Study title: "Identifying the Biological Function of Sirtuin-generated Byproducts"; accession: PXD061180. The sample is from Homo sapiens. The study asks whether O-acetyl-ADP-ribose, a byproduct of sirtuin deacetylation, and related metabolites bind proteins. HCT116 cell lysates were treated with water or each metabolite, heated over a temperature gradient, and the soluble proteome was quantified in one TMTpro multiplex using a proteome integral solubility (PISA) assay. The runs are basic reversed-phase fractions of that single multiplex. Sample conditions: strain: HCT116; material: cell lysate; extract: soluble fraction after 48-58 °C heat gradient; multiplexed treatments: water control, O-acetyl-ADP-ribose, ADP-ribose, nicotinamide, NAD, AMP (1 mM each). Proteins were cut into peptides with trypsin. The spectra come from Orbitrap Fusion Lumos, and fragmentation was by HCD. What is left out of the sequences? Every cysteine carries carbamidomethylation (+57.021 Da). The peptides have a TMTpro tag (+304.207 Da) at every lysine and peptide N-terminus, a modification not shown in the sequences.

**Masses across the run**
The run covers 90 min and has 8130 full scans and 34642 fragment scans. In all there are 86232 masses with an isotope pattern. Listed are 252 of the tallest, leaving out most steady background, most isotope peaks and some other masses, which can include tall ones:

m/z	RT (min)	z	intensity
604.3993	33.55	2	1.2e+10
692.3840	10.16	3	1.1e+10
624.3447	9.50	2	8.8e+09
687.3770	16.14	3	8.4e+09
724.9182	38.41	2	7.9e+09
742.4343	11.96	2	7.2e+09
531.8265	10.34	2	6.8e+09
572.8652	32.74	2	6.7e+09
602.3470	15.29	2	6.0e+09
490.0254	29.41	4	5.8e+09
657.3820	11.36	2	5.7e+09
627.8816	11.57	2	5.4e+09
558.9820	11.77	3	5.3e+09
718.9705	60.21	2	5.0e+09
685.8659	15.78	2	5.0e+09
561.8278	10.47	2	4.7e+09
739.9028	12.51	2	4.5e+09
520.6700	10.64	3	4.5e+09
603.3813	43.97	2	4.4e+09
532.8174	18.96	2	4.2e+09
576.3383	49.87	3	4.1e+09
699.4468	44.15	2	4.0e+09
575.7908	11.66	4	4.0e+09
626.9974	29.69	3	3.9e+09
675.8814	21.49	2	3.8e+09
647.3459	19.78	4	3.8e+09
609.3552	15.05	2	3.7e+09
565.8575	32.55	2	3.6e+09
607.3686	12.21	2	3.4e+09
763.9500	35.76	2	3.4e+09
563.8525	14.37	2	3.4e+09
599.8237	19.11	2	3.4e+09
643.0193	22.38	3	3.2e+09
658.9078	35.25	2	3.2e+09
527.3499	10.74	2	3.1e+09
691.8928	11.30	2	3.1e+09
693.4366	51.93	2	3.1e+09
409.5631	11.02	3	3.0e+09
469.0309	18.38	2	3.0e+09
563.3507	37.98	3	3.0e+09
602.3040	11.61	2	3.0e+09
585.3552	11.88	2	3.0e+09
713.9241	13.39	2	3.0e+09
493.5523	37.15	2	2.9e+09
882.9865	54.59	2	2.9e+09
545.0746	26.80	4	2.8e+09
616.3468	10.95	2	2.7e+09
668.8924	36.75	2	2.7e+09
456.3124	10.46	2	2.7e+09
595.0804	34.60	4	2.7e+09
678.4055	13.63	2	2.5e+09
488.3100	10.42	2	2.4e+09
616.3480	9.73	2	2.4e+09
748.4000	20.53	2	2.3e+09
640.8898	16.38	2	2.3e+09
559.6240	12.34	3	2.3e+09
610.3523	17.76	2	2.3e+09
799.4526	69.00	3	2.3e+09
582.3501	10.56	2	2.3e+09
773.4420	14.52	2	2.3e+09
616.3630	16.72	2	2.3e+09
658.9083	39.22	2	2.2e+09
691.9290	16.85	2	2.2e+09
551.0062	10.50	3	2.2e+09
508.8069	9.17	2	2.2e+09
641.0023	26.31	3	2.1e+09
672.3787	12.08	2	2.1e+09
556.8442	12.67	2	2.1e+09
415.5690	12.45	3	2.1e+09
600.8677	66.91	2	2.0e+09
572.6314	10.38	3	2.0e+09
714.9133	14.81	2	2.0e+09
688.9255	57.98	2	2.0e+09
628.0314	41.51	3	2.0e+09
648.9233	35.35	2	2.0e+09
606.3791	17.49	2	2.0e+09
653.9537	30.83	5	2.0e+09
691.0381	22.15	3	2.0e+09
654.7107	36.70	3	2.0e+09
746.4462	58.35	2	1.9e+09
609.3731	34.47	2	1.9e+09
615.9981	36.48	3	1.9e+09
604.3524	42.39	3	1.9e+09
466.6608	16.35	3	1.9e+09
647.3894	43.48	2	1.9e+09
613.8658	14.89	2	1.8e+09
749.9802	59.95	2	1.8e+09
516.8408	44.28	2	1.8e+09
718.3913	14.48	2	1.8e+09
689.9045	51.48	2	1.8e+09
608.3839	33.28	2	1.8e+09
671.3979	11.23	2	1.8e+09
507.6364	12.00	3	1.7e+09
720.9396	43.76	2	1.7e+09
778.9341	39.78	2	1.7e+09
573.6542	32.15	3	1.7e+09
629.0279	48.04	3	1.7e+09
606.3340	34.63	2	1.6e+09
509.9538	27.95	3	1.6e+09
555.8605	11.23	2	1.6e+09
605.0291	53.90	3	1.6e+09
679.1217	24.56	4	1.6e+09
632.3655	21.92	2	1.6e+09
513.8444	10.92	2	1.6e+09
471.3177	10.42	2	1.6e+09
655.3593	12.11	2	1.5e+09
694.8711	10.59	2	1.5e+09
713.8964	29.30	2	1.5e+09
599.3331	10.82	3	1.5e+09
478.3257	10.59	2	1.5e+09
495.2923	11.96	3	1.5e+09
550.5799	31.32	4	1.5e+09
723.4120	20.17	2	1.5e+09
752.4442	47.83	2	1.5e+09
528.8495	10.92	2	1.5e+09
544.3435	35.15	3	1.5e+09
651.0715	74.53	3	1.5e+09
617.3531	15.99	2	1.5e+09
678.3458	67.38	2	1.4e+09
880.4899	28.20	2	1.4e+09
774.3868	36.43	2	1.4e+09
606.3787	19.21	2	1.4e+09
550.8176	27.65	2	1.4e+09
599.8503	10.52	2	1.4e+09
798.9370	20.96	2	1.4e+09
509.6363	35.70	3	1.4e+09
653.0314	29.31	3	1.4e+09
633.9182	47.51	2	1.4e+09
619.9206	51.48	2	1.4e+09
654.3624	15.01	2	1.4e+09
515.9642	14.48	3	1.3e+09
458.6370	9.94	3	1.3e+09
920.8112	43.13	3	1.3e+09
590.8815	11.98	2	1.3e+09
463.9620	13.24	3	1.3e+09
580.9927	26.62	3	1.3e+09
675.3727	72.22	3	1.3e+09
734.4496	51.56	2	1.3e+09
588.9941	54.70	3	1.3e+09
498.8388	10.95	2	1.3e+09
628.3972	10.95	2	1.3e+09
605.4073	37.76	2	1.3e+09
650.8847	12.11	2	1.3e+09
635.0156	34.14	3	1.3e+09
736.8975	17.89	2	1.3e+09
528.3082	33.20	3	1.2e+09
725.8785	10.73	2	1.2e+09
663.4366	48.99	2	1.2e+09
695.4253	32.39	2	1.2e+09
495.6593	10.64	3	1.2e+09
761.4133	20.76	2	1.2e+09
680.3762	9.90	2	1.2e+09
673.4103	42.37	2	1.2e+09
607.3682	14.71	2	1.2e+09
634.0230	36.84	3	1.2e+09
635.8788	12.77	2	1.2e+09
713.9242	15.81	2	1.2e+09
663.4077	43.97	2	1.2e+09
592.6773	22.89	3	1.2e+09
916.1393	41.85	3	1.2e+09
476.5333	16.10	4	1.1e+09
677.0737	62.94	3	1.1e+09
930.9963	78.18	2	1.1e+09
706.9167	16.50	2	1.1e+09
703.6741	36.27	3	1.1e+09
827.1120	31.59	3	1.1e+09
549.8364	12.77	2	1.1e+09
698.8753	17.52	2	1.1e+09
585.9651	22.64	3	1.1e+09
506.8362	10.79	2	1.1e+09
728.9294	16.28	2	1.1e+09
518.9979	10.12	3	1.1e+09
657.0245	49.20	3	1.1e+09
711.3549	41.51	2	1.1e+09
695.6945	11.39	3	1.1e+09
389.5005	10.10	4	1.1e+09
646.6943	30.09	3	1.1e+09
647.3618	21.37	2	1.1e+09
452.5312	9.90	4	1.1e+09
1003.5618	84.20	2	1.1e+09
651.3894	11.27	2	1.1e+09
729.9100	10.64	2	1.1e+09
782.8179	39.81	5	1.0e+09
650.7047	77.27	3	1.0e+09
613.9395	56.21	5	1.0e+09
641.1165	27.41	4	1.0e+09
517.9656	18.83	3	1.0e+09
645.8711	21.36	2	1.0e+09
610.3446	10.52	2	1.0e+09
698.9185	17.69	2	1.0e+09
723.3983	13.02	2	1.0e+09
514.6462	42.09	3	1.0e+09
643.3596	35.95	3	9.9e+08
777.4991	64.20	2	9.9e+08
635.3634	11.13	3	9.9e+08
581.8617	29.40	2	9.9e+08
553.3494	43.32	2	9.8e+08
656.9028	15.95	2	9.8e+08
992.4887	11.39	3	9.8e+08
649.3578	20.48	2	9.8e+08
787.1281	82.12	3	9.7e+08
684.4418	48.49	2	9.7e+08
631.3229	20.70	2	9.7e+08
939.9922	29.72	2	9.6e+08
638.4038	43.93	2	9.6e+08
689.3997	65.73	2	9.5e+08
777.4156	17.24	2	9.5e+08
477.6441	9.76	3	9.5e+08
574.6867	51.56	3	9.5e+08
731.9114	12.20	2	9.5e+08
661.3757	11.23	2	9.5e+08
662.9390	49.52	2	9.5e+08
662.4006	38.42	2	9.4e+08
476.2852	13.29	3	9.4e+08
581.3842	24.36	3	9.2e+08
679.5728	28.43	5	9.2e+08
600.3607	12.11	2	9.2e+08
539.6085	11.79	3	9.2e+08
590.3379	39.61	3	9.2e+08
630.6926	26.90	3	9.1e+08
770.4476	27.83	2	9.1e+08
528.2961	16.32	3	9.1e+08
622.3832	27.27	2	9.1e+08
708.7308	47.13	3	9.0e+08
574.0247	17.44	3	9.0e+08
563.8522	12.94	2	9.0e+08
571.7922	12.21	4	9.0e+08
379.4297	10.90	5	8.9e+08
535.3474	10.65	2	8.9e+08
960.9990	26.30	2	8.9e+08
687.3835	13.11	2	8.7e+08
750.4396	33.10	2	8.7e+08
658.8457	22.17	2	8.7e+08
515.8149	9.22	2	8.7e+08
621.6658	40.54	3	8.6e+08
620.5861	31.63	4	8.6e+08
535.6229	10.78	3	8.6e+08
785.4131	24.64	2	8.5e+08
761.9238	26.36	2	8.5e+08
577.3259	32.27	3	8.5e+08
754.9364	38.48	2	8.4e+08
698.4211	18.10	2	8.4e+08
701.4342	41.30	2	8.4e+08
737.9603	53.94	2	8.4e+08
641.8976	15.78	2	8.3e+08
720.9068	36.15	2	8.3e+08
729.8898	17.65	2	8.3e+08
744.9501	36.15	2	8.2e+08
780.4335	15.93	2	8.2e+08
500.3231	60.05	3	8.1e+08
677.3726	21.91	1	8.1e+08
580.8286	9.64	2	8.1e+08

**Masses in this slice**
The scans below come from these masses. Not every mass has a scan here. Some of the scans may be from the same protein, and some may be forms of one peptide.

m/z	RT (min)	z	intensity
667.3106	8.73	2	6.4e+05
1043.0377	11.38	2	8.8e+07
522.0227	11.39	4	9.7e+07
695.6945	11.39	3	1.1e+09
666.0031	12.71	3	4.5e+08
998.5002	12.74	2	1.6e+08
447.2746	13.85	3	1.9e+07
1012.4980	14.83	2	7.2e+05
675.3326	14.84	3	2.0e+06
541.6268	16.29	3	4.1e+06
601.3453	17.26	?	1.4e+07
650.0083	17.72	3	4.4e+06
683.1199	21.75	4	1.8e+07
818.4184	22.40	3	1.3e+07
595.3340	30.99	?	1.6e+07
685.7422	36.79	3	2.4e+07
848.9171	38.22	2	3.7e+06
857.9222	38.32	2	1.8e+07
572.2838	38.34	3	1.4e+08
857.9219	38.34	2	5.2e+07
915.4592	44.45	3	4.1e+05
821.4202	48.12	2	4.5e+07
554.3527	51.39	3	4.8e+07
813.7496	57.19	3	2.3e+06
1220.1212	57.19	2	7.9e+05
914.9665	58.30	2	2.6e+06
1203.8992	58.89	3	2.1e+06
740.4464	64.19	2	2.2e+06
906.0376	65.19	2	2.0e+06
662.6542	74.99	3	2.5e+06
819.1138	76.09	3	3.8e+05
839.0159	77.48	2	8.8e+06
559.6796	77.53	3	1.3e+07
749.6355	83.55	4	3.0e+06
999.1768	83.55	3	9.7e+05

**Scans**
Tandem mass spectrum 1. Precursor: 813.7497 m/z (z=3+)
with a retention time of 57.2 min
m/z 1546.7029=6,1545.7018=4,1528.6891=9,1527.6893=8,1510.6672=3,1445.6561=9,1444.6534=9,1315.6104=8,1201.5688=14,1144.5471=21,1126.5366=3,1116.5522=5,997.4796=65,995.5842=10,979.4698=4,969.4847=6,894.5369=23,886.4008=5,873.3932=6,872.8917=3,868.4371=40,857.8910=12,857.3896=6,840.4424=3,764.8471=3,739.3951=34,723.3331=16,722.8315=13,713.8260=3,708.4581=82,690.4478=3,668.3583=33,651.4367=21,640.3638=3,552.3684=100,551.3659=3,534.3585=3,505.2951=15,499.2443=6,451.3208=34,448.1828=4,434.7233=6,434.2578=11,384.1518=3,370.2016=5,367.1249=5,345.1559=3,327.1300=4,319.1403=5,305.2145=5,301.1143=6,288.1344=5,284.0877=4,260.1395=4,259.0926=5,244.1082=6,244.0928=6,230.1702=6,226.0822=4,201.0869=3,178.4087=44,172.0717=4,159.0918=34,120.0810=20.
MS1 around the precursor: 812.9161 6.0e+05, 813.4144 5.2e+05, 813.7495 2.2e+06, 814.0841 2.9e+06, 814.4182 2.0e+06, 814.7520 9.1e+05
Matched peaks: 451.3208 y1+ +K | 552.3684 y2+ +T | 651.4367 y3+ +V | 708.4581 y4+ +G | 894.5369 y5+ +W | 995.5842 y6+ +T | 434.2578 b1+ +E | 505.2951 b2+ +A | 668.3583 b3+ +Y | 739.3951 b4+ +A | 868.4371 b5+ +E | 997.4796 b6+ +E | 1144.5471 b7+ +F | 1201.5688 b8+ +G | 1315.6104 b9+ +N | 1444.6534 b10+ +E | 1545.7018 b11+ +T | 534.3585 y2-H2O+ | 690.4478 y4-H2O+ | 979.4698 b6-H2O+ | 1126.5366 b7-H2O+ | 1527.6893 b11-H2O+ | 1528.6891 b11-NH3+ | 640.3638 a3+ | 840.4424 a5+ | 969.4847 a6+ | 1116.5522 a7+ | 172.0717 internal GN | 201.0869 internal AE | 226.0822 internal NE-H2O | 244.0928 internal NE | 244.1082 internal WG | 259.0926 internal EE | 260.1395 internal TW-CO | 288.1344 internal TW | 301.1143 internal GNE | 319.1403 internal FGN | 345.1559 internal TWG | 448.1828 internal EFGN | 120.0810 imm(F) | 159.0918 imm(W) | 305.2145 tag ion | 1445.6561 b10+ isotope | 1546.7029 b11+ isotope
Plausible peptides: {"EAYAEEFGNETWGVTK": "confident, 99%"}
From: Calreticulin (CALR, P27797)

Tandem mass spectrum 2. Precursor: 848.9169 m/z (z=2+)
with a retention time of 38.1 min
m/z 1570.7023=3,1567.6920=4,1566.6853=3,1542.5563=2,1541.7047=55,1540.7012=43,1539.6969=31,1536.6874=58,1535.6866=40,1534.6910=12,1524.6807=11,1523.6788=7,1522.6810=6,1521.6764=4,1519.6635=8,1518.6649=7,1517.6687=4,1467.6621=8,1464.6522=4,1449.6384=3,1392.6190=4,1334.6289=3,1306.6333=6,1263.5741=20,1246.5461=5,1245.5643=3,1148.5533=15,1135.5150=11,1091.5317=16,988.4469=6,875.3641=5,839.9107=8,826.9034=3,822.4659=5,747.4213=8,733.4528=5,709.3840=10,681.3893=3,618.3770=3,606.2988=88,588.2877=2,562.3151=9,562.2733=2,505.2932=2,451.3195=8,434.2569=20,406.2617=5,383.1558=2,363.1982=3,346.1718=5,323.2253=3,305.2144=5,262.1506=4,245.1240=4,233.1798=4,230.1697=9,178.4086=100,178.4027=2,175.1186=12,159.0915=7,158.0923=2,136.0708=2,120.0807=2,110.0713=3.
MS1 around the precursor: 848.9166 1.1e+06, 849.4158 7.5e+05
Matched peaks: 175.1186 y1+ +R | 262.1506 y2+ +S | 363.1982 y3+ +T | 606.2988 y5+ +GW | 875.3641 y8+ +DGD[Dehydrated] | 988.4469 y9+ +L | 1135.5150 y10+ +F | 1263.5741 y11+ +Q | 434.2569 b1+ +E | 562.3151 b2+ +Q | 709.3840 b3+ +F | 822.4659 b4+ +L | 1091.5317 b7+ +DGD[Dehydrated] | 1148.5533 b8+ +G | 1334.6289 b9+ +W | 158.0923 y1-NH3+ | 245.1240 y2-NH3+ | 346.1718 y3-NH3+ | 588.2877 y5-H2O+ | 1245.5643 y11-H2O+ | 1246.5461 y11-NH3+ | 406.2617 a1+ | 681.3893 a3+ | 1306.6333 a9+ | 839.9107 precursor-H2O++ | 383.1558 internal LDGD[Dehydrated] | 120.0807 imm(F) | 159.0915 imm(W) | 305.2144 tag ion
Plausible peptides: {"EQFLDGD[Dehydrated]GWTSR": "possible, 45%", "EQFLD[Dehydrated]GDGWTSR": "possible, 40%"}
These differ only in where the modification sits.
From: Calreticulin (CALR, P27797)

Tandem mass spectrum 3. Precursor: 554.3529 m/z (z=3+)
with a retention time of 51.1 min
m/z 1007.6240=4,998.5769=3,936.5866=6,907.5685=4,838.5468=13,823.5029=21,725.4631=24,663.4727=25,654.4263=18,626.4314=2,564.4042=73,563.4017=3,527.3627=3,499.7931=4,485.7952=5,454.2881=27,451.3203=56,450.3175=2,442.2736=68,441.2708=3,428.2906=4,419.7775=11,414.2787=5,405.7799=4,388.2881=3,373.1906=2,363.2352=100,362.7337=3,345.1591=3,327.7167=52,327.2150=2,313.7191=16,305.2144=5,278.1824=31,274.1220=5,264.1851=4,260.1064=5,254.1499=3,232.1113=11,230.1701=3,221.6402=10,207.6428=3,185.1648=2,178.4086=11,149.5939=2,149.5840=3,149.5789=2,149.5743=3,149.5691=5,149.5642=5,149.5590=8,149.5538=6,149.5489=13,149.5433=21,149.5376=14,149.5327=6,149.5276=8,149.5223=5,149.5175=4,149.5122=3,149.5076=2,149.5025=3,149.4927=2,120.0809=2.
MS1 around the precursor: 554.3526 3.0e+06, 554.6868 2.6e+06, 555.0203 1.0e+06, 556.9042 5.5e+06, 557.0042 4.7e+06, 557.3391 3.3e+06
Matched peaks: 451.3203 y1+ +K | 564.4042 y2+ +L | 663.4727 y3+ +V | 823.5029 y4+ +C | 936.5866 y5+ +L | 1007.6240 y6+ +A | 442.2736 b1+ +H | 221.6402 b1++ | 278.1824 b2++ +I | 654.4263 b3+ +V | 327.7167 b3++ | 725.4631 b4+ +A | 363.2352 b4++ | 838.5468 b5+ +L | 419.7775 b5++ | 998.5769 b6+ +C | 499.7931 b6++ | 414.2787 a1+ | 527.3627 a2+ | 626.4314 a3+ | 232.1113 internal CV-CO | 260.1064 internal CV | 274.1220 internal LC | 345.1591 internal ALC | 373.1906 internal LCV | 305.2144 tag ion
Plausible peptides: {"HIVALCVLK": "confident, 99%"}
From: Hypoxanthine-guanine phosphoribosyltransferase (HPRT1, P00492)

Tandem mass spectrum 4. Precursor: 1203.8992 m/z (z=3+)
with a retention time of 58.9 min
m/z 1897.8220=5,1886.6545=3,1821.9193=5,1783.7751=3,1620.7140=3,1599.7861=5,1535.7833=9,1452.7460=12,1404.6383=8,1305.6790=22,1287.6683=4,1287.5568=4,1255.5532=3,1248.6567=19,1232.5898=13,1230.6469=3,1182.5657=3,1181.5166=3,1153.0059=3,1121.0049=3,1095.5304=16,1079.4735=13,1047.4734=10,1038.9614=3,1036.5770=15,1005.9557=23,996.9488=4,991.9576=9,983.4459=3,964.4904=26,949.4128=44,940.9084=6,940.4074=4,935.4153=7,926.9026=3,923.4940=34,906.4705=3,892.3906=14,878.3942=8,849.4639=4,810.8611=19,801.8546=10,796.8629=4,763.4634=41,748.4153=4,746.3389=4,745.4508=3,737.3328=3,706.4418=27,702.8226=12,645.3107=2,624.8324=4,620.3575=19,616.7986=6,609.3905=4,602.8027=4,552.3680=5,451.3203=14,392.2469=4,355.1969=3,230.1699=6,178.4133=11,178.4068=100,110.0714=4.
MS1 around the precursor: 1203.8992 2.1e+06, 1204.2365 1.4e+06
Matched peaks: 451.3203 y1+ +K | 552.3680 y2+ +T | 609.3905 y3+ +G | 706.4418 y4+ +P | 763.4634 y5+ +G | 923.4940 y6+ +C | 1036.5770 y7+ +I | 1248.6567 y9+ +PD | 624.8324 y9++ | 1305.6790 y10+ +G | 1452.7460 y11+ +F | 1599.7861 y12+ +M[Oxidation] | 392.2469 b1+ +S | 620.3575 b3+ +LD | 748.4153 b4+ +Q | 849.4639 b5+ +T | 964.4904 b6+ +D | 1095.5304 b7+ +M | 1232.5898 b8+ +H | 616.7986 b8++ | 645.3107 b9++ +G | 1404.6383 b10+ +D | 702.8226 b10++ | 746.3389 b11++ +S | 1620.7140 b12+ +E | 810.8611 b12++ | 1783.7751 b13+ +Y | 892.3906 b13++ | 1897.8220 b14+ +N | 949.4128 b14++ | 1005.9557 b15++ +I | 1079.4735 b16++ +M[Oxidation] | 1153.0059 b17++ +F | 1181.5166 b18++ +G | 1287.5568 b20++ +PD | 745.4508 y5-H2O+ | 906.4705 y6-NH3+ | 1230.6469 y9-H2O+ | 1287.6683 y10-H2O+ | 1535.7833 y12-CH4SO+ | 737.3328 b11-H2O++ | 801.8546 b12-H2O++ | 940.4074 b14-H2O++ | 940.9084 b14-NH3++ | 996.9488 b15-H2O++ | 1182.5657 precursor-CH4SO+++ | 110.0714 imm(H)
Plausible peptides: {"SLDQTDMHGDSEYNIM[Oxidation]FGPDICGPGTK": "confident, 99%"}
From: Calreticulin (CALR, P27797)

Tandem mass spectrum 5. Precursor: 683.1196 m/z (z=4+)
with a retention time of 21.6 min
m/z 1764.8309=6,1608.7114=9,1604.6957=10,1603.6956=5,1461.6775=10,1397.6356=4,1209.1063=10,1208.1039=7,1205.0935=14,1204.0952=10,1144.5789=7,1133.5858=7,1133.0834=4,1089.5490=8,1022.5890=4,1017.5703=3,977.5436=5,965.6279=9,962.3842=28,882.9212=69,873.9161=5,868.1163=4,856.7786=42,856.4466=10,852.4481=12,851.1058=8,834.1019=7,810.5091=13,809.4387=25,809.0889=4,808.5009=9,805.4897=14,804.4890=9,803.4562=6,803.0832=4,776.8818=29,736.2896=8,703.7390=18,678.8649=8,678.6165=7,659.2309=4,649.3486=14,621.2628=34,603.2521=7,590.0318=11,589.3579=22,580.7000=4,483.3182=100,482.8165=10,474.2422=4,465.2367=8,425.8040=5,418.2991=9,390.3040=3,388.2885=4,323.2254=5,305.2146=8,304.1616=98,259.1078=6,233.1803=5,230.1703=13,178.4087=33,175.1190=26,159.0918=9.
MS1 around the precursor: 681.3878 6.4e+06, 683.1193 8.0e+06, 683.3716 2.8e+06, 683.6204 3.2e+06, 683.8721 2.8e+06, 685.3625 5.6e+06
Matched peaks: 175.1190 y1+ +R | 304.1616 y2+ +E | 621.2628 y4+ +W[Oxidation]D | 736.2896 y5+ +D | 962.3842 y7+ +PE | 776.8818 y10++ +ASK | 1764.8309 y12+ +PD | 882.9212 y12++ | 418.2991 b1+ +I | 425.8040 b2++ +K | 965.6279 b3+ +D | 483.3182 b3++ | 589.3579 b5++ +PD | 590.0318 b8+++ +ASK | 703.7390 b11+++ +PED | 809.4387 b13+++ +W[Oxidation]D | 852.4481 b14+++ +E | 603.2521 y4-H2O+ | 873.9161 y12-H2O++ | 390.3040 a1+ | 678.6165 precursor-H2O++++ | 678.8649 precursor-NH3++++ | 659.2309 internal PEDW[Oxidation]D | 803.4562 internal PDASK | 159.0918 imm(W) | 305.2146 tag ion
Plausible peptides: {"IKDPDASKPEDW[Oxidation]DER": "likely, 75%"}
From: Calreticulin (CALR, P27797), if the peptide is right

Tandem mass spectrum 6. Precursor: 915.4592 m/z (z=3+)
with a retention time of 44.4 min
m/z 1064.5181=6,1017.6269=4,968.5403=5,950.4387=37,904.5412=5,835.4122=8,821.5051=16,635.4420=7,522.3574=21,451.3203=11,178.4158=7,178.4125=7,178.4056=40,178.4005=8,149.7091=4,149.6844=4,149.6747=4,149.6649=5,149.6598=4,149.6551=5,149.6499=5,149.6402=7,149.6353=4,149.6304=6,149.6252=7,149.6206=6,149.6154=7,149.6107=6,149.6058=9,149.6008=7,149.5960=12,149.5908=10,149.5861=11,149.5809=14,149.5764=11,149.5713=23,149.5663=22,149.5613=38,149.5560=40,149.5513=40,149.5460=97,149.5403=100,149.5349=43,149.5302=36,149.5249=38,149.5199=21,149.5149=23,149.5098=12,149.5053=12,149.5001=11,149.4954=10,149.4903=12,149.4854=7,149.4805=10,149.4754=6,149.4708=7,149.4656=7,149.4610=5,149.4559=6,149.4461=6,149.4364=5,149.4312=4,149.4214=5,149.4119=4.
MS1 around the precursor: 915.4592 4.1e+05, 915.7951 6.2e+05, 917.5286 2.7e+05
Matched peaks: nothing assigned
Plausible peptides: no reliable match

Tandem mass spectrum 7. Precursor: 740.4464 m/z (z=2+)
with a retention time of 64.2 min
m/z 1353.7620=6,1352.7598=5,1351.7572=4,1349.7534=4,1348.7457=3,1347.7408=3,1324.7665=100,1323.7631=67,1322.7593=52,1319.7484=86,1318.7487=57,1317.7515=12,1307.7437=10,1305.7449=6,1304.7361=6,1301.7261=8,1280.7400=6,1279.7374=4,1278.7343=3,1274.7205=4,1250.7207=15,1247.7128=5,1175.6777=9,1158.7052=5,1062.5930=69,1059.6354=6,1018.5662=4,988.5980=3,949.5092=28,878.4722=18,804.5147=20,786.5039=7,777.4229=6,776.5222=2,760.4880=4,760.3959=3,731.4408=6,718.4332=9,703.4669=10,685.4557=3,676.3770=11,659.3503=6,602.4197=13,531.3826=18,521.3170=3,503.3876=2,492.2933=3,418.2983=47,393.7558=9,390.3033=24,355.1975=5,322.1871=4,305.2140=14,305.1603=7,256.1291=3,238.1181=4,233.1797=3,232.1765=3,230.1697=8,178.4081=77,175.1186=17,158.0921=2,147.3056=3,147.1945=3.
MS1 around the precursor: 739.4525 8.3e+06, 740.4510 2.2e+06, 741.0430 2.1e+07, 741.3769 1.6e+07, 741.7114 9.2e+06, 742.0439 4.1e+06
Matched peaks: 175.1186 y1+ +R | 322.1871 y2+ +F | 492.2933 y4+ +AV | 676.3770 y6+ +PS | 777.4229 y7+ +T | 878.4722 y8+ +T | 949.5092 y9+ +A | 1062.5930 y10+ +L | 418.2983 b1+ +I | 531.3826 b2+ +L | 602.4197 b3+ +A | 703.4669 b4+ +T | 804.5147 b5+ +T | 988.5980 b7+ +PS | 1059.6354 b8+ +A | 1158.7052 b9+ +V | 158.0921 y1-NH3+ | 305.1603 y2-NH3+ | 659.3503 y6-NH3+ | 760.3959 y7-NH3+ | 685.4557 b4-H2O+ | 786.5039 b5-H2O+ | 390.3033 a1+ | 503.3876 a2+ | 776.5222 a5+ | 731.4408 precursor-H2O++ | 238.1181 internal PSA-H2O | 256.1291 internal PSA | 355.1975 internal PSAV | 305.2140 tag ion
Plausible peptides: {"ILATTPSAVFR": "confident, 99%"}
From: Aladin (AAAS, Q9NRG9)

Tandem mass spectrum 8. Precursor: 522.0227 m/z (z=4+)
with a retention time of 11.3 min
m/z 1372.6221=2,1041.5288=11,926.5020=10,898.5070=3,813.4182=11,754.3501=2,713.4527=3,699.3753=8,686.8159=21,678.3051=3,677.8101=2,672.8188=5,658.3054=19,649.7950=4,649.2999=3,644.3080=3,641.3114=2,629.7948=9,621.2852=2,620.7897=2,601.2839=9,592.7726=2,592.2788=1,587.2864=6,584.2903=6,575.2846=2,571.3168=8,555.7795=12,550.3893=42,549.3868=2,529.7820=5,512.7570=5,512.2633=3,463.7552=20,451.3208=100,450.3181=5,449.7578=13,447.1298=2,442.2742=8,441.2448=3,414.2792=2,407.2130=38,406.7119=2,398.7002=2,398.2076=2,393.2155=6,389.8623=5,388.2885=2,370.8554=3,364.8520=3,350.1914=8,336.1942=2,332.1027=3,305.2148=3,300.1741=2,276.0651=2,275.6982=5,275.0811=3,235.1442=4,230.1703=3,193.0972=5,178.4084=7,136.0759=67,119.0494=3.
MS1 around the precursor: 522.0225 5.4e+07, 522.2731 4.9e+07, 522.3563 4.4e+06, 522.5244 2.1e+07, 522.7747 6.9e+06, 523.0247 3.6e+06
Matched peaks: 451.3208 y1+ +K | 550.3893 y2+ +V | 275.6982 y2++ | 713.4527 y3+ +Y | 442.2742 b1+ +H | 571.3168 b2+ +E | 699.3753 b3+ +Q | 350.1914 b3++ | 813.4182 b4+ +N | 407.2130 b4++ | 926.5020 b5+ +I | 463.7552 b5++ | 1041.5288 b6+ +D | 601.2839 b7++ +C | 629.7948 b8++ +G | 658.3054 b9++ +G | 1372.6221 b10+ +G | 686.8159 b10++ | 398.2076 b4-H2O++ | 398.7002 b4-NH3++ | 512.2633 b6-H2O++ | 512.7570 b6-NH3++ | 592.2788 b7-H2O++ | 592.7726 b7-NH3++ | 620.7897 b8-H2O++ | 621.2852 b8-NH3++ | 649.2999 b9-H2O++ | 649.7950 b9-NH3++ | 677.8101 b10-H2O++ | 678.3051 b10-NH3++ | 414.2792 a1+ | 898.5070 a5+ | 275.0811 internal CGG | 276.0651 internal DC | 332.1027 internal CGGG | 136.0759 imm(Y) | 305.2148 tag ion
Plausible peptides: {"HEQNIDCGGGYVK": "confident, 99%"}
From: Calreticulin (CALR, P27797)

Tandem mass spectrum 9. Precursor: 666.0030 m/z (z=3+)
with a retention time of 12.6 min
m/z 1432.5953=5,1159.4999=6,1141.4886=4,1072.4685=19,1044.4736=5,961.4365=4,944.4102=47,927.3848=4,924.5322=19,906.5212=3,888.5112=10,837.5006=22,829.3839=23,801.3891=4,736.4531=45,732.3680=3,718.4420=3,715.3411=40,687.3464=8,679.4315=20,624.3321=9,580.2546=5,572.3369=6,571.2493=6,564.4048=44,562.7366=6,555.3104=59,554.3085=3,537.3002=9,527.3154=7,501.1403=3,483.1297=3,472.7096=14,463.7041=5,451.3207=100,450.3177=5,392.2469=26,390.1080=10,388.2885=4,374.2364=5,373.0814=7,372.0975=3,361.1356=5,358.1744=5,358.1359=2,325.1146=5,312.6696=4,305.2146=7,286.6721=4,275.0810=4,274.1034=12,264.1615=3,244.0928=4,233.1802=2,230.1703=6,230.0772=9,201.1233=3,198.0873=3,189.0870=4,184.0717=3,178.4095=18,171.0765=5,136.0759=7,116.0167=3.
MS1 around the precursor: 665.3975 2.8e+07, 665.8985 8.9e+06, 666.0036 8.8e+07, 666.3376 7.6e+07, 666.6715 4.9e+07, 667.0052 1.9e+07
Matched peaks: 451.3207 y1+ +K | 564.4048 y2+ +I | 679.4315 y3+ +D | 736.4531 y4+ +G | 837.5006 y5+ +T | 924.5322 y6+ +S | 392.2469 b1+ +S | 555.3104 b2+ +Y | 715.3411 b3+ +C | 829.3839 b4+ +N | 944.4102 b5+ +D | 1072.4685 b6+ +Q | 1159.4999 b7+ +S | 1432.5953 b10+ +TGD | 718.4420 y4-H2O+ | 906.5212 y6-H2O+ | 537.3002 b2-H2O+ | 927.3848 b5-NH3+ | 1141.4886 b7-H2O+ | 527.3154 a2+ | 687.3464 a3+ | 801.3891 a4+ | 1044.4736 a6+ | 171.0765 internal ST-H2O | 189.0870 internal ST | 230.0772 internal ND | 244.0928 internal DQ | 274.1034 internal TGD | 275.0810 internal CN | 358.1359 internal NDQ | 361.1356 internal STGD | 390.1080 internal CND | 136.0759 imm(Y) | 305.2146 tag ion
Plausible peptides: {"SYCNDQSTGDIK": "confident, 99%"}
From: Hypoxanthine-guanine phosphoribosyltransferase (HPRT1, P00492)

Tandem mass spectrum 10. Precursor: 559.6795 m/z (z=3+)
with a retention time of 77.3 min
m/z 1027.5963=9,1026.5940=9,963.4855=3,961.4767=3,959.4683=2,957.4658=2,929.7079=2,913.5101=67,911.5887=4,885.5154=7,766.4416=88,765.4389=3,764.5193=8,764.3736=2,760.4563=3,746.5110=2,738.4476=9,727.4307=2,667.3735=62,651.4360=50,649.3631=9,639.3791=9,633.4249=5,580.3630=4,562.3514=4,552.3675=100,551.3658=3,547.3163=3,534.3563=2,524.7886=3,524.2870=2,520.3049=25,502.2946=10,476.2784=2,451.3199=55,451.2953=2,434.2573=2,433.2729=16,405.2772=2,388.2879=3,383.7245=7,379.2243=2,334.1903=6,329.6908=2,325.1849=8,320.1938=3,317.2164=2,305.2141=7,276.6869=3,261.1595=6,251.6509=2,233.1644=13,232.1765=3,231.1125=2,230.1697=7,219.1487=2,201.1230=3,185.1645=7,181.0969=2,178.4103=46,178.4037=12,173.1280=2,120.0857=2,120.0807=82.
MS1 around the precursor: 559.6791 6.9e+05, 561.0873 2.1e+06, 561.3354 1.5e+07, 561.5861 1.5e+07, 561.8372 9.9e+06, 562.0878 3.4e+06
Matched peaks: 451.3199 y1+ +K | 552.3675 y2+ +T | 276.6869 y2++ | 651.4360 y3+ +V | 764.5193 y4+ +I | 911.5887 y5+ +F | 433.2729 b1+ +Q | 520.3049 b2+ +S | 667.3735 b3+ +F | 766.4416 b4+ +V | 913.5101 b5+ +F | 1026.5940 b6+ +I | 534.3563 y2-H2O+ | 633.4249 y3-H2O+ | 317.2164 y3-H2O++ | 746.5110 y4-H2O+ | 502.2946 b2-H2O+ | 649.3631 b3-H2O+ | 405.2772 a1+ | 639.3791 a3+ | 738.4476 a4+ | 885.5154 a5+ | 173.1280 internal VT-CO | 201.1230 internal VT | 233.1644 internal FI-CO | 261.1595 internal FI | 120.0807 imm(F) | 305.2141 tag ion | 1027.5963 b6+ isotope
Plausible peptides: {"QSFVFIVTK": "confident, 99%"}
From: Phosphopantothenate--cysteine ligase (PPCS, Q9HAB8)

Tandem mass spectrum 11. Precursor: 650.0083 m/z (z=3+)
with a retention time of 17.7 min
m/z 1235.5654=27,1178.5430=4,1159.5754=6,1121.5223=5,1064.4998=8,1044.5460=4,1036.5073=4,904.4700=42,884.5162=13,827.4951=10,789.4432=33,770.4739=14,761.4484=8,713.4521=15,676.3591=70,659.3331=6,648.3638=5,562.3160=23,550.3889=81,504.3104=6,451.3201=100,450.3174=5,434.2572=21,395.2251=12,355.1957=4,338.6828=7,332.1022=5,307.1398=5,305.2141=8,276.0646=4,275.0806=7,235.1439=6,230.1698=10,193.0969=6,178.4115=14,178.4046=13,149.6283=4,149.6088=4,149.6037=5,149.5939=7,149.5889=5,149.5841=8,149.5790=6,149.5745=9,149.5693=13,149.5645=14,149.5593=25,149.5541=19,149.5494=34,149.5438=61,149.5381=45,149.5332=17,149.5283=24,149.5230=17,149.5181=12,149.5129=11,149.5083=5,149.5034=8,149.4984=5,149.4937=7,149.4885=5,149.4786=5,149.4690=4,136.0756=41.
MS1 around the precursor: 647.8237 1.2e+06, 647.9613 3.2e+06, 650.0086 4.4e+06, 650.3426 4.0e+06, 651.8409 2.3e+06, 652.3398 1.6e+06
Compared with scan 8, the neutral mass is about 137.06 Da lighter. Recurring here: that scan's y1+, y2+ and y3+. Shifted by that mass: that scan's b2+ to 434.2572 (b1+ here), b3+ to 562.3160 (b2+ here), b4+ to 676.3591 (b3+ here), b5+ to 789.4432 (b4+ here), b6+ to 904.4700 (b5+ here).
Matched peaks: 451.3201 y1+ +K | 550.3889 y2+ +V | 713.4521 y3+ +Y | 770.4739 y4+ +G | 827.4951 y5+ +G | 884.5162 y6+ +G | 1044.5460 y7+ +C | 1159.5754 y8+ +D | 434.2572 b1+ +E | 562.3160 b2+ +Q | 676.3591 b3+ +N | 789.4432 b4+ +I | 904.4700 b5+ +D | 1064.4998 b6+ +C | 1121.5223 b7+ +G | 1178.5430 b8+ +G | 1235.5654 b9+ +G | 659.3331 b3-NH3+ | 648.3638 a3+ | 761.4484 a4+ | 1036.5073 a6+ | 275.0806 internal CGG | 276.0646 internal DC | 332.1022 internal CGGG | 136.0756 imm(Y) | 305.2141 tag ion
Plausible peptides: {"EQNIDCGGGYVK": "confident, 99%"}
From: Calreticulin (CALR, P27797)

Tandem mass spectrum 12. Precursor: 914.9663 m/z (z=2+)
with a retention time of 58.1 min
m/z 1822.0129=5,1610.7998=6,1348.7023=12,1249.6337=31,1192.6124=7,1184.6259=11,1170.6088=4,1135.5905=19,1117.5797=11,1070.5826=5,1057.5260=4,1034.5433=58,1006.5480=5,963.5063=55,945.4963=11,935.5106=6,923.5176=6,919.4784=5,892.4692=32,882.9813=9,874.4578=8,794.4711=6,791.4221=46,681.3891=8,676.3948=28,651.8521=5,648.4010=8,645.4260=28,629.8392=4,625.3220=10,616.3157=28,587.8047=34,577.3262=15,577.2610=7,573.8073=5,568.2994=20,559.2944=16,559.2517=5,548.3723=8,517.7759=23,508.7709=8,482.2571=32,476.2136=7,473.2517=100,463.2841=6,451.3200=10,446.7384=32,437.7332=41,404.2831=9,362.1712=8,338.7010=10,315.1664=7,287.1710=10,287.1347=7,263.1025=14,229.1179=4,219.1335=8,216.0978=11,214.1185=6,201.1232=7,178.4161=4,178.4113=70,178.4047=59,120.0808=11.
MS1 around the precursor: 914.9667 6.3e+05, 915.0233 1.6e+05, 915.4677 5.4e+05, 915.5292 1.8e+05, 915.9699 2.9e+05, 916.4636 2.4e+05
Matched peaks: 219.1335 y2+ +IS | 463.2841 b2+ +GT | 577.3262 b4+ +GG | 676.3948 b5+ +V | 791.4221 b6+ +D | 892.4692 b7+ +T | 963.5063 b8+ +A | 1034.5433 b9+ +A | 1135.5905 b10+ +T | 1192.6124 b11+ +G | 1249.6337 b12+ +G | 1348.7023 b13+ +V | 1610.7998 b15+ +FD | 201.1232 y2-H2O+ | 874.4578 b7-H2O+ | 945.4963 b8-H2O+ | 1117.5797 b10-H2O+ | 648.4010 a5+ | 935.5106 a8+ | 1006.5480 a9+ | 214.1185 internal GGV | 216.0978 internal TGG | 287.1347 internal ATGG | 315.1664 internal TGGV | 362.1712 internal VFD | 120.0808 imm(F)
Plausible peptides: {"GTGGVDTAATGGVFDIS": "confident, 99%"}
From: Creatine kinase U-type, mitochondrial (CKMT1A, P12532)

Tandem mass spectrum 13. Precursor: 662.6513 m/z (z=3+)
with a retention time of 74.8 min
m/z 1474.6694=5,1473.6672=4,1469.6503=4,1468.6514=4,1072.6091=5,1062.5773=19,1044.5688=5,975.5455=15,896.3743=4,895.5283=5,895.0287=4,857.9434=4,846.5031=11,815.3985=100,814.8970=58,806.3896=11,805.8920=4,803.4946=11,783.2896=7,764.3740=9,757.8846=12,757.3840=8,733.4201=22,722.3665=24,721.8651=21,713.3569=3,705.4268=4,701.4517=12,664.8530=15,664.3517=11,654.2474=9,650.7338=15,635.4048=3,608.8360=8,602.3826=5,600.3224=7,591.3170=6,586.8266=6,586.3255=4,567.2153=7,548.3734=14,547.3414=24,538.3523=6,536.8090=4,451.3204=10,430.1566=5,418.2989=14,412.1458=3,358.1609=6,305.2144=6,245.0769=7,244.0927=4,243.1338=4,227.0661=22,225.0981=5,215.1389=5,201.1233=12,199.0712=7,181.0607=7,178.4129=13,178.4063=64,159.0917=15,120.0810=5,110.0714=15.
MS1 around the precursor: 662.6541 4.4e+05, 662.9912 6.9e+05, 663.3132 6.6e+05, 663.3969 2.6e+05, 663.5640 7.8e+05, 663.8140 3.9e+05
Matched peaks: nothing assigned
Plausible peptides: none found

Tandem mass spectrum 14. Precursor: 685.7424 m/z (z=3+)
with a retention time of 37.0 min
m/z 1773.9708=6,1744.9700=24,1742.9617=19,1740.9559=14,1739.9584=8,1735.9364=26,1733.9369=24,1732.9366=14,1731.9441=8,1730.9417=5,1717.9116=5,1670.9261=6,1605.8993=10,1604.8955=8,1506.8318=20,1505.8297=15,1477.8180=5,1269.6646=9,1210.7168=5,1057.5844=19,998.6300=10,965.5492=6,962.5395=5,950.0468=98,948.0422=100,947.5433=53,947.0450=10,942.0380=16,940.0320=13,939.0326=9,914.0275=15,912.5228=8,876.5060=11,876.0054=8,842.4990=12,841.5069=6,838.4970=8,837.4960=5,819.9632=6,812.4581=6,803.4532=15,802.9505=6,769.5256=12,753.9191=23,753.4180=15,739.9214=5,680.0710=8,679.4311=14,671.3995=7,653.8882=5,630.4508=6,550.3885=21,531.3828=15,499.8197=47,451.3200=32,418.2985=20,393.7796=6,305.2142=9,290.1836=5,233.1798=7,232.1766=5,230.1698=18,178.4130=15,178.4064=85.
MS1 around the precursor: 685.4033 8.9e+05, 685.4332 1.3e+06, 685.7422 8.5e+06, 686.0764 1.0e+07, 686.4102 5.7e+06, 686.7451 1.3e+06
Matched peaks: 451.3200 y1+ +K | 550.3885 y2+ +V | 679.4311 y3+ +E | 842.4990 y4+ +Y | 1057.5844 y6+ +NT | 1269.6646 y8+ +PD | 418.2985 b1+ +L | 531.3828 b2+ +I | 630.4508 b3+ +V | 393.7796 b4++ +R | 998.6300 b6+ +PD | 499.8197 b6++ | 1505.8297 b10+ | 753.4180 b10++ | 1604.8955 b11+ +V | 802.9505 b11++ | 1506.8318 y10-H2O+ | 753.9191 y10-H2O++ | 769.5256 b4-NH3+ | 680.0710 precursor-NH3+++ | 305.2142 tag ion | 1605.8993 b11+ isotope
Plausible peptides: {"LIVRPDNTYEVK": "confident, 99%"}
From: Calreticulin (CALR, P27797)

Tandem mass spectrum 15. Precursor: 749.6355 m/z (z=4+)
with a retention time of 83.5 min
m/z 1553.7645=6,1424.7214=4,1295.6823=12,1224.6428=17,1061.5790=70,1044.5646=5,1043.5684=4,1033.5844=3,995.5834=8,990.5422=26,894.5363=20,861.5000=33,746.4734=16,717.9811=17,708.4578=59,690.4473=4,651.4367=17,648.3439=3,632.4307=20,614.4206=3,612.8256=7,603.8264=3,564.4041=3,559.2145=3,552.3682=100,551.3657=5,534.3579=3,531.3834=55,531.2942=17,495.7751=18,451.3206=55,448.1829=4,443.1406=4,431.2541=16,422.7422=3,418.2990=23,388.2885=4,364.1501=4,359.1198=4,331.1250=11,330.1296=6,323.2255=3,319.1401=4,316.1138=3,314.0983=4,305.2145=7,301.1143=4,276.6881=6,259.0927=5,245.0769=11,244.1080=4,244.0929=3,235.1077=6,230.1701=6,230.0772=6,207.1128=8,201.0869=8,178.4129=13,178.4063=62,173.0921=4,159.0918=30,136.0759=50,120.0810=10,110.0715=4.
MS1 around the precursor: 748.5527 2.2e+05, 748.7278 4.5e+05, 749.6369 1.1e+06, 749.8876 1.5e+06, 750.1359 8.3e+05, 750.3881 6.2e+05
Relative to scan 1, this peptide measures about 556.29 Da heavier. Shared peaks include scan 1's y1+, y2+, y3+, y4+, y5+ and y6+. Moved by the same mass: that scan's b1+ to 990.5422 (b6+ here), b2+ to 1061.5790 (b7+ here), b3+ to 1224.6428 (b8+ here), b4+ to 1295.6823 (b9+ here), b5+ to 1424.7214 (b10+ here).
Matched peaks: 451.3206 y1+ +K | 552.3682 y2+ +T | 276.6881 y2++ | 651.4367 y3+ +V | 708.4578 y4+ +G | 894.5363 y5+ +W | 995.5834 y6+ +T | 648.3439 y9++ +GNE | 418.2990 b1+ +L | 531.3834 b2+ +I | 632.4307 b3+ +T | 746.4734 b4+ +N | 861.5000 b5+ +D | 990.5422 b6+ +E | 1061.5790 b7+ +A | 1224.6428 b8+ +Y | 1295.6823 b9+ +A | 1424.7214 b10+ +E | 1553.7645 b11+ +E | 534.3579 y2-H2O+ | 690.4473 y4-H2O+ | 614.4206 b3-H2O+ | 1043.5684 b7-H2O+ | 1033.5844 a7+ | 173.0921 internal EA-CO | 201.0869 internal EA | 207.1128 internal AY-CO | 230.0772 internal ND | 235.1077 internal AY | 244.0929 internal NE | 244.1080 internal WG | 245.0769 internal DE | 259.0927 internal EE | 301.1143 internal GNE | 316.1138 internal DEA | 319.1401 internal FGN | 330.1296 internal AEE | 331.1250 internal TND | 359.1198 internal NDE | 364.1501 internal EAY | 448.1829 internal EFGN | 120.0810 imm(F) | 136.0759 imm(Y) | 159.0918 imm(W) | 305.2145 tag ion
Plausible peptides: {"LITNDEAYAEEFGNETWGVTK": "confident, 99%"}
From: Calreticulin (CALR, P27797)

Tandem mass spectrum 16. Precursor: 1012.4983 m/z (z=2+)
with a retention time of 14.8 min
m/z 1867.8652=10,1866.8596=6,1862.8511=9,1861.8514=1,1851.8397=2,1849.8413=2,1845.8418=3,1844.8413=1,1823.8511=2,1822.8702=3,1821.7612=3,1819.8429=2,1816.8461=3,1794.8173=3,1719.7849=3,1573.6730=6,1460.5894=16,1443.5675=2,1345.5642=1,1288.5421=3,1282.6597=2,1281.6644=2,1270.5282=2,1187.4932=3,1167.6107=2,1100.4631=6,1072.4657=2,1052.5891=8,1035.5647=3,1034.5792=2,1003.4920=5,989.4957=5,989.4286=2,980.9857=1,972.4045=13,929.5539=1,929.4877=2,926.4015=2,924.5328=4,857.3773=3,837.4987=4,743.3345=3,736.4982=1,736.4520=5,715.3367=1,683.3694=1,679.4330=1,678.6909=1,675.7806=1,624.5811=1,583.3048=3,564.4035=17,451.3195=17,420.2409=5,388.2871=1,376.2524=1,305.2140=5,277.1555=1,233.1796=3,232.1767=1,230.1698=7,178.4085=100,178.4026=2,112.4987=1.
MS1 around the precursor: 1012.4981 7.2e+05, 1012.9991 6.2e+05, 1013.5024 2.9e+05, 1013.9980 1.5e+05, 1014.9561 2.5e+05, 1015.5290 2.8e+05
Compared with scan 9, this peptide measures about 27.99 Da heavier. The peaks in common include that scan's y1+, y2+, y3+, y4+, y5+ and y6+. Shifted by that mass: scan 9's b1+ to 420.2409, b2+ to 583.3048, b3+ to 743.3345, b4+ to 857.3773, b5+ to 972.4045.
Matched peaks: 451.3195 y1+ +K | 564.4035 y2+ +I | 679.4330 y3+ +D | 736.4520 y4+ +G | 837.4987 y5+ +T | 924.5328 y6+ +S | 1052.5891 y7+ +Q | 1167.6107 y8+ +D | 1281.6644 y9+ +N | 420.2409 b1+ +S[Formyl] | 583.3048 b2+ +Y | 743.3345 b3+ +C | 857.3773 b4+ +N | 972.4045 b5+ +D | 1100.4631 b6+ +Q | 1187.4932 b7+ +S | 1288.5421 b8+ +T | 1345.5642 b9+ +G | 1460.5894 b10+ +D | 1573.6730 b11+ +I | 1034.5792 y7-H2O+ | 1035.5647 y7-NH3+ | 1270.5282 b8-H2O+ | 1443.5675 b10-NH3+ | 715.3367 a3+ | 1072.4657 a6+ | 1003.4920 precursor-H2O++ | 305.2140 tag ion | 1282.6597 y9+ isotope
Plausible peptides: {"S[Formyl]YCNDQSTGDIK": "probable, 90%"}
From: Hypoxanthine-guanine phosphoribosyltransferase (HPRT1, P00492)

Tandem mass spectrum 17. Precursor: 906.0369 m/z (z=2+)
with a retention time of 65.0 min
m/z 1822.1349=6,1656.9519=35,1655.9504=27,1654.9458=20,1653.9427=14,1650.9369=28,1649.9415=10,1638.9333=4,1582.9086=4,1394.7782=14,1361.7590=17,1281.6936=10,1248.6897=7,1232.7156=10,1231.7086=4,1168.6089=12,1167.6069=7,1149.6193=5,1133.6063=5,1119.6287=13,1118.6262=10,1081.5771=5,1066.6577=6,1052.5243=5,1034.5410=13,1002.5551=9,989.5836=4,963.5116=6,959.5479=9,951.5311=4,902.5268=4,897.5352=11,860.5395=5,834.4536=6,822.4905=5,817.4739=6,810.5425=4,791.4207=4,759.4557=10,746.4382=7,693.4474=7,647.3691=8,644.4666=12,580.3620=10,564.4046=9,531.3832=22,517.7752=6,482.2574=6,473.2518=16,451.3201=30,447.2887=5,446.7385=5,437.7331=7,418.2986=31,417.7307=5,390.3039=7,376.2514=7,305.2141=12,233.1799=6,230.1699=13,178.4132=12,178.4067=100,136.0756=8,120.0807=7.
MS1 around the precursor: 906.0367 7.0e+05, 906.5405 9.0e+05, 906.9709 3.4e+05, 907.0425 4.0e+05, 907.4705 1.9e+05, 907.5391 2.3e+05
Matched peaks: 451.3201 y1+ +K | 580.3620 y2+ +E | 693.4474 y3+ +I | 822.4905 y4+ +E | 951.5311 y5+ +E | 1167.6069 y7+ +SE | 418.2986 b1+ +L | 531.3832 b2+ +L | 644.4666 b3+ +L | 860.5395 b5+ +SE | 989.5836 b6+ +E | 1118.6262 b7+ +E | 1231.7086 b8+ +I | 390.3039 a1+ | 305.2141 tag ion | 1119.6287 b7+ isotope
Plausible peptides: {"LLLSEEEIEK": "confident, 99%"}
From: Phosphopantothenate--cysteine ligase (PPCS, Q9HAB8)

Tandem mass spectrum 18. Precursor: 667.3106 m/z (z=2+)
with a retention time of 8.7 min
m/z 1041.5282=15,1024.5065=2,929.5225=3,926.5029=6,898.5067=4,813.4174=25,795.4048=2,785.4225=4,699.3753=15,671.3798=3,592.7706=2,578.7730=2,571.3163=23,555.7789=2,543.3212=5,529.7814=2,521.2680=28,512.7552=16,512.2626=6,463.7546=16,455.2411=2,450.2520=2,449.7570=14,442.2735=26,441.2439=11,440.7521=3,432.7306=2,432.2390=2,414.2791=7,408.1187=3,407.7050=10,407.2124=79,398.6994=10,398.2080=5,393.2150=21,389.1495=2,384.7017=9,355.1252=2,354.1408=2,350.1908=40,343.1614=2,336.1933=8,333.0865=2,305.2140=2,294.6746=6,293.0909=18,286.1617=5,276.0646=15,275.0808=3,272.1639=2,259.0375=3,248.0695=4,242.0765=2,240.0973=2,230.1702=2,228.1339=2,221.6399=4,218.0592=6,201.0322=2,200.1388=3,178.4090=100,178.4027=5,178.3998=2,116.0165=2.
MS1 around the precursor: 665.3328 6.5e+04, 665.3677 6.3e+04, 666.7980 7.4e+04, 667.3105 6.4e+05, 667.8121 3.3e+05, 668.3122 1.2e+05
Against scan 8, this peptide measures about 751.46 Da lighter. Shared peaks include scan 8's b1+, b2+, b3+, b4+, b4++, b5+, b5++ and b6+.
Matched peaks: 293.0909 y3+ +CGG | 408.1187 y4+ +D | 442.2735 b1+ +H | 571.3163 b2+ +E | 699.3753 b3+ +Q | 813.4174 b4+ +N | 407.2124 b4++ | 926.5029 b5+ +I | 463.7546 b5++ | 1041.5282 b6+ +D | 521.2680 b6++ | 275.0808 y3-H2O+ | 795.4048 b4-H2O+ | 398.2080 b4-H2O++ | 398.6994 b4-NH3++ | 455.2411 b5-NH3++ | 1024.5065 b6-NH3+ | 512.2626 b6-H2O++ | 512.7552 b6-NH3++ | 592.7706 b7-NH3++ | 414.2791 a1+ | 543.3212 a2+ | 671.3798 a3+ | 785.4225 a4+ | 898.5067 a5+ | 200.1388 internal NI-CO | 218.0592 internal CG | 228.1339 internal NI | 248.0695 internal DC-CO | 276.0646 internal DC | 333.0865 internal DCG | 343.1614 internal NID | 389.1495 internal IDC | 305.2140 tag ion
Plausible peptides: {"HEQNIDCGG": "confident, 99%"}
From: Calreticulin (CALR, P27797)

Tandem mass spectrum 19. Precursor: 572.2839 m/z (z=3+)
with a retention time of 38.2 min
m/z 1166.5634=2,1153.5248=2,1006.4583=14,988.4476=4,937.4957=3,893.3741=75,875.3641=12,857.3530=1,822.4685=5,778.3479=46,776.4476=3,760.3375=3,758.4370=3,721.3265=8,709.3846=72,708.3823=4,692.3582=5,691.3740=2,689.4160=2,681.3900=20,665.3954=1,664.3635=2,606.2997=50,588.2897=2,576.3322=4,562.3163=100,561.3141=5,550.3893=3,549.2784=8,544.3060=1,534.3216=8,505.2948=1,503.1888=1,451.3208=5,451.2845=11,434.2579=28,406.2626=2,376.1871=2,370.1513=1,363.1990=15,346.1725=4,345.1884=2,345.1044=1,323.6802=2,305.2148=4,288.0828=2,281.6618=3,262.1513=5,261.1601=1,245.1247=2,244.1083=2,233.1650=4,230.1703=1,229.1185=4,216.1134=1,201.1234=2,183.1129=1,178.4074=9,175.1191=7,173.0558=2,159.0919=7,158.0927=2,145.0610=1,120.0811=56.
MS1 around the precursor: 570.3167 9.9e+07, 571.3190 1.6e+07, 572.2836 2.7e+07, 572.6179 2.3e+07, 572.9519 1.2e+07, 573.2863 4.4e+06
Matched peaks: 175.1191 y1+ +R | 262.1513 y2+ +S | 363.1990 y3+ +T | 549.2784 y4+ +W | 606.2997 y5+ +G | 721.3265 y6+ +D | 778.3479 y7+ +G | 893.3741 y8+ +D | 1006.4583 y9+ +L | 1153.5248 y10+ +F | 434.2579 b1+ +E | 562.3163 b2+ +Q | 709.3846 b3+ +F | 822.4685 b4+ +L | 937.4957 b5+ +D | 1166.5634 b8+ +GDG | 158.0927 y1-NH3+ | 245.1247 y2-NH3+ | 345.1884 y3-H2O+ | 346.1725 y3-NH3+ | 588.2897 y5-H2O+ | 760.3375 y7-H2O+ | 875.3641 y8-H2O+ | 988.4476 y9-H2O+ | 544.3060 b2-H2O+ | 691.3740 b3-H2O+ | 692.3582 b3-NH3+ | 406.2626 a1+ | 534.3216 a2+ | 681.3900 a3+ | 145.0610 internal DG-CO | 173.0558 internal DG | 201.1234 internal LD-CO | 216.1134 internal GW-CO | 229.1185 internal LD | 233.1650 internal FL-CO | 244.1083 internal GW | 261.1601 internal FL | 288.0828 internal DGD | 345.1044 internal DGDG | 376.1871 internal FLD | 120.0811 imm(F) | 159.0919 imm(W) | 305.2148 tag ion
Plausible peptides: {"EQFLDGDGWTSR": "confident, 99%"}
From: Calreticulin (CALR, P27797)

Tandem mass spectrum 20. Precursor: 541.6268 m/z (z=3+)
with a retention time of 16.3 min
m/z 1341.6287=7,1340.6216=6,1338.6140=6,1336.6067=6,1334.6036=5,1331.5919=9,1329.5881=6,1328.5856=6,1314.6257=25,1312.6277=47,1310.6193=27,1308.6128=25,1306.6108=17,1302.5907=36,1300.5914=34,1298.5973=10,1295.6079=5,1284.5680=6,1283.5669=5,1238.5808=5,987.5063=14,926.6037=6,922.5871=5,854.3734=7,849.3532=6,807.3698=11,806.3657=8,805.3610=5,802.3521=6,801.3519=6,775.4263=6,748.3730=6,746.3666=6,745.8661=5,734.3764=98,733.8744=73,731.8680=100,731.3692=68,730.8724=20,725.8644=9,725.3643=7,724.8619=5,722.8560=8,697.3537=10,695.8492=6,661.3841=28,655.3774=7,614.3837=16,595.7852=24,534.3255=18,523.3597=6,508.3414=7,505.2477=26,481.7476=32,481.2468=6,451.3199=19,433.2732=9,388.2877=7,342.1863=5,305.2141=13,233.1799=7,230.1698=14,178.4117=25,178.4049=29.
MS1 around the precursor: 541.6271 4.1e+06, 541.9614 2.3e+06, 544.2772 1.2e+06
Matched peaks: nothing assigned
Plausible peptides: not identified

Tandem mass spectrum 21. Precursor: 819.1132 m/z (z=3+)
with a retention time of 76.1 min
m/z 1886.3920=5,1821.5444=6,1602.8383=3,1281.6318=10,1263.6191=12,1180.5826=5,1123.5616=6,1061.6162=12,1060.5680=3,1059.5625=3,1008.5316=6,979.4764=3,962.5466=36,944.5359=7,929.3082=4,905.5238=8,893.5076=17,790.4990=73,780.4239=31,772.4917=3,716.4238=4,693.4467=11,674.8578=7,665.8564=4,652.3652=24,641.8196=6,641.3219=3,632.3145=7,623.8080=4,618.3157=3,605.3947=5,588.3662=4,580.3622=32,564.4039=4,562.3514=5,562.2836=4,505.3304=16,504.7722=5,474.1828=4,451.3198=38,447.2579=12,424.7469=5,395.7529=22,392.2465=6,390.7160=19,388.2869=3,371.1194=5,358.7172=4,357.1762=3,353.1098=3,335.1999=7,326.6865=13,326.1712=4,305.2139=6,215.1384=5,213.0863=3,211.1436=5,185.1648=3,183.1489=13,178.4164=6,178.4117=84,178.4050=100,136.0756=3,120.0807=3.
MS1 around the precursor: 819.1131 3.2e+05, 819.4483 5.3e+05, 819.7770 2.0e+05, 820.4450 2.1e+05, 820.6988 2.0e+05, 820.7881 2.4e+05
Matched peaks: 451.3198 y1+ +K | 580.3622 y2+ +E | 693.4467 y3+ +L | 790.4990 y4+ +P | 395.7529 y4++ | 905.5238 y5+ +D | 962.5466 y6+ +G | 1061.6162 y7+ +V | 392.2465 b1+ +S | 505.3304 b2+ +L | 652.3652 b3+ +M[Oxidation] | 780.4239 b4+ +Q | 893.5076 b5+ +L | 1008.5316 b6+ +D | 1123.5616 b7+ +D | 1180.5826 b8+ +G | 1281.6318 b9+ +T | 562.3514 y2-H2O+ | 772.4917 y4-H2O+ | 944.5359 y6-H2O+ | 588.3662 b3-CH4SO+ | 716.4238 b4-CH4SO+ | 1059.5625 b7-CH4SO+ | 1263.6191 b9-H2O+ | 183.1489 internal PL-CO | 211.1436 internal PL | 213.0863 internal DP | 215.1384 internal TL | 326.1712 internal DPL | 357.1762 internal QLD | 305.2139 tag ion | 1060.5680 b7-CH4SO+ isotope
Plausible peptides: {"SLM[Oxidation]QLDDGTLVGDPLEK": "confident, 99%"}
From: Endoplasmic reticulum transmembrane helix translocase (ATP13A1, Q9HD20)

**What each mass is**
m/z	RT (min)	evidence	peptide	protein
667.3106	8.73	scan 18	HEQNIDCGG	CALR
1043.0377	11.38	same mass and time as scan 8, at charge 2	HEQNIDCGGGYVK	CALR
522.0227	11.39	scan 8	HEQNIDCGGGYVK	CALR
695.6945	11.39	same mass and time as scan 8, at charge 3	HEQNIDCGGGYVK	CALR
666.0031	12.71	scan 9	SYCNDQSTGDIK	HPRT1
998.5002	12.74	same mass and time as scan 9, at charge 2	SYCNDQSTGDIK	HPRT1
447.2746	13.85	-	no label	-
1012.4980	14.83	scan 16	S[Formyl]YCNDQSTGDIK	HPRT1
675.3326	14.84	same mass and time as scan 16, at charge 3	S[Formyl]YCNDQSTGDIK	HPRT1
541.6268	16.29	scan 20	no label	-
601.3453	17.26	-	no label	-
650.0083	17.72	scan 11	EQNIDCGGGYVK	CALR
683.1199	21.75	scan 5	IKDPDASKPEDW[Oxidation]DER (uncertain)	CALR, if the peptide is right
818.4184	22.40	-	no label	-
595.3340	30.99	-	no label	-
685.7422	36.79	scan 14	LIVRPDNTYEVK	CALR
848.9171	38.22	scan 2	EQFLDGD[Dehydrated]GWTSR (site uncertain)	CALR
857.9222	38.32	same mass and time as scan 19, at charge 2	EQFLDGDGWTSR	CALR
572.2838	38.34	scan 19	EQFLDGDGWTSR	CALR
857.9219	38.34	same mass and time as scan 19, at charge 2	EQFLDGDGWTSR	CALR
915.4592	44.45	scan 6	no label	-
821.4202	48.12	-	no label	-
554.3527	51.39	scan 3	HIVALCVLK	HPRT1
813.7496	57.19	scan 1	EAYAEEFGNETWGVTK	CALR
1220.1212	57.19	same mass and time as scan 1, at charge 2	EAYAEEFGNETWGVTK	CALR
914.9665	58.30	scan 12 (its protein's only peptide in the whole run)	GTGGVDTAATGGVFDIS	CKMT1A (rests on one peptide)
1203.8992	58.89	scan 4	SLDQTDMHGDSEYNIM[Oxidation]FGPDICGPGTK	CALR
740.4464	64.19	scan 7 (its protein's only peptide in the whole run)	ILATTPSAVFR	AAAS (rests on one peptide)
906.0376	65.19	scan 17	LLLSEEEIEK	PPCS
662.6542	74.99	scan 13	no label	-
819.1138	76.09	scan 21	SLM[Oxidation]QLDDGTLVGDPLEK	ATP13A1
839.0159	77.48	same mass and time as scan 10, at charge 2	QSFVFIVTK	PPCS
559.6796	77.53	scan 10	QSFVFIVTK	PPCS
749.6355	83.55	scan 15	LITNDEAYAEEFGNETWGVTK	CALR
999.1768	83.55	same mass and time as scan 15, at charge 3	LITNDEAYAEEFGNETWGVTK	CALR

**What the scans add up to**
- Scans 1, 2, 4, 8, 11, 14, 15, 18 and 19: 8 peptides of Calreticulin (CALR, P27797). These scans cover residues 25-36, 99-111, 116-142, 174-185 and 331-351 of its 417 residues. Scan 5 may belong here too.
- Scans 3, 9 and 16: 2 peptides of Hypoxanthine-guanine phosphoribosyltransferase (HPRT1, P00492). These scans cover residues 61-69 and 104-115 of its 218 residues.
- Scans 10 and 17: 2 peptides of Phosphopantothenate--cysteine ligase (PPCS, Q9HAB8). These scans cover residues 264-272 and 278-287 of its 311 residues.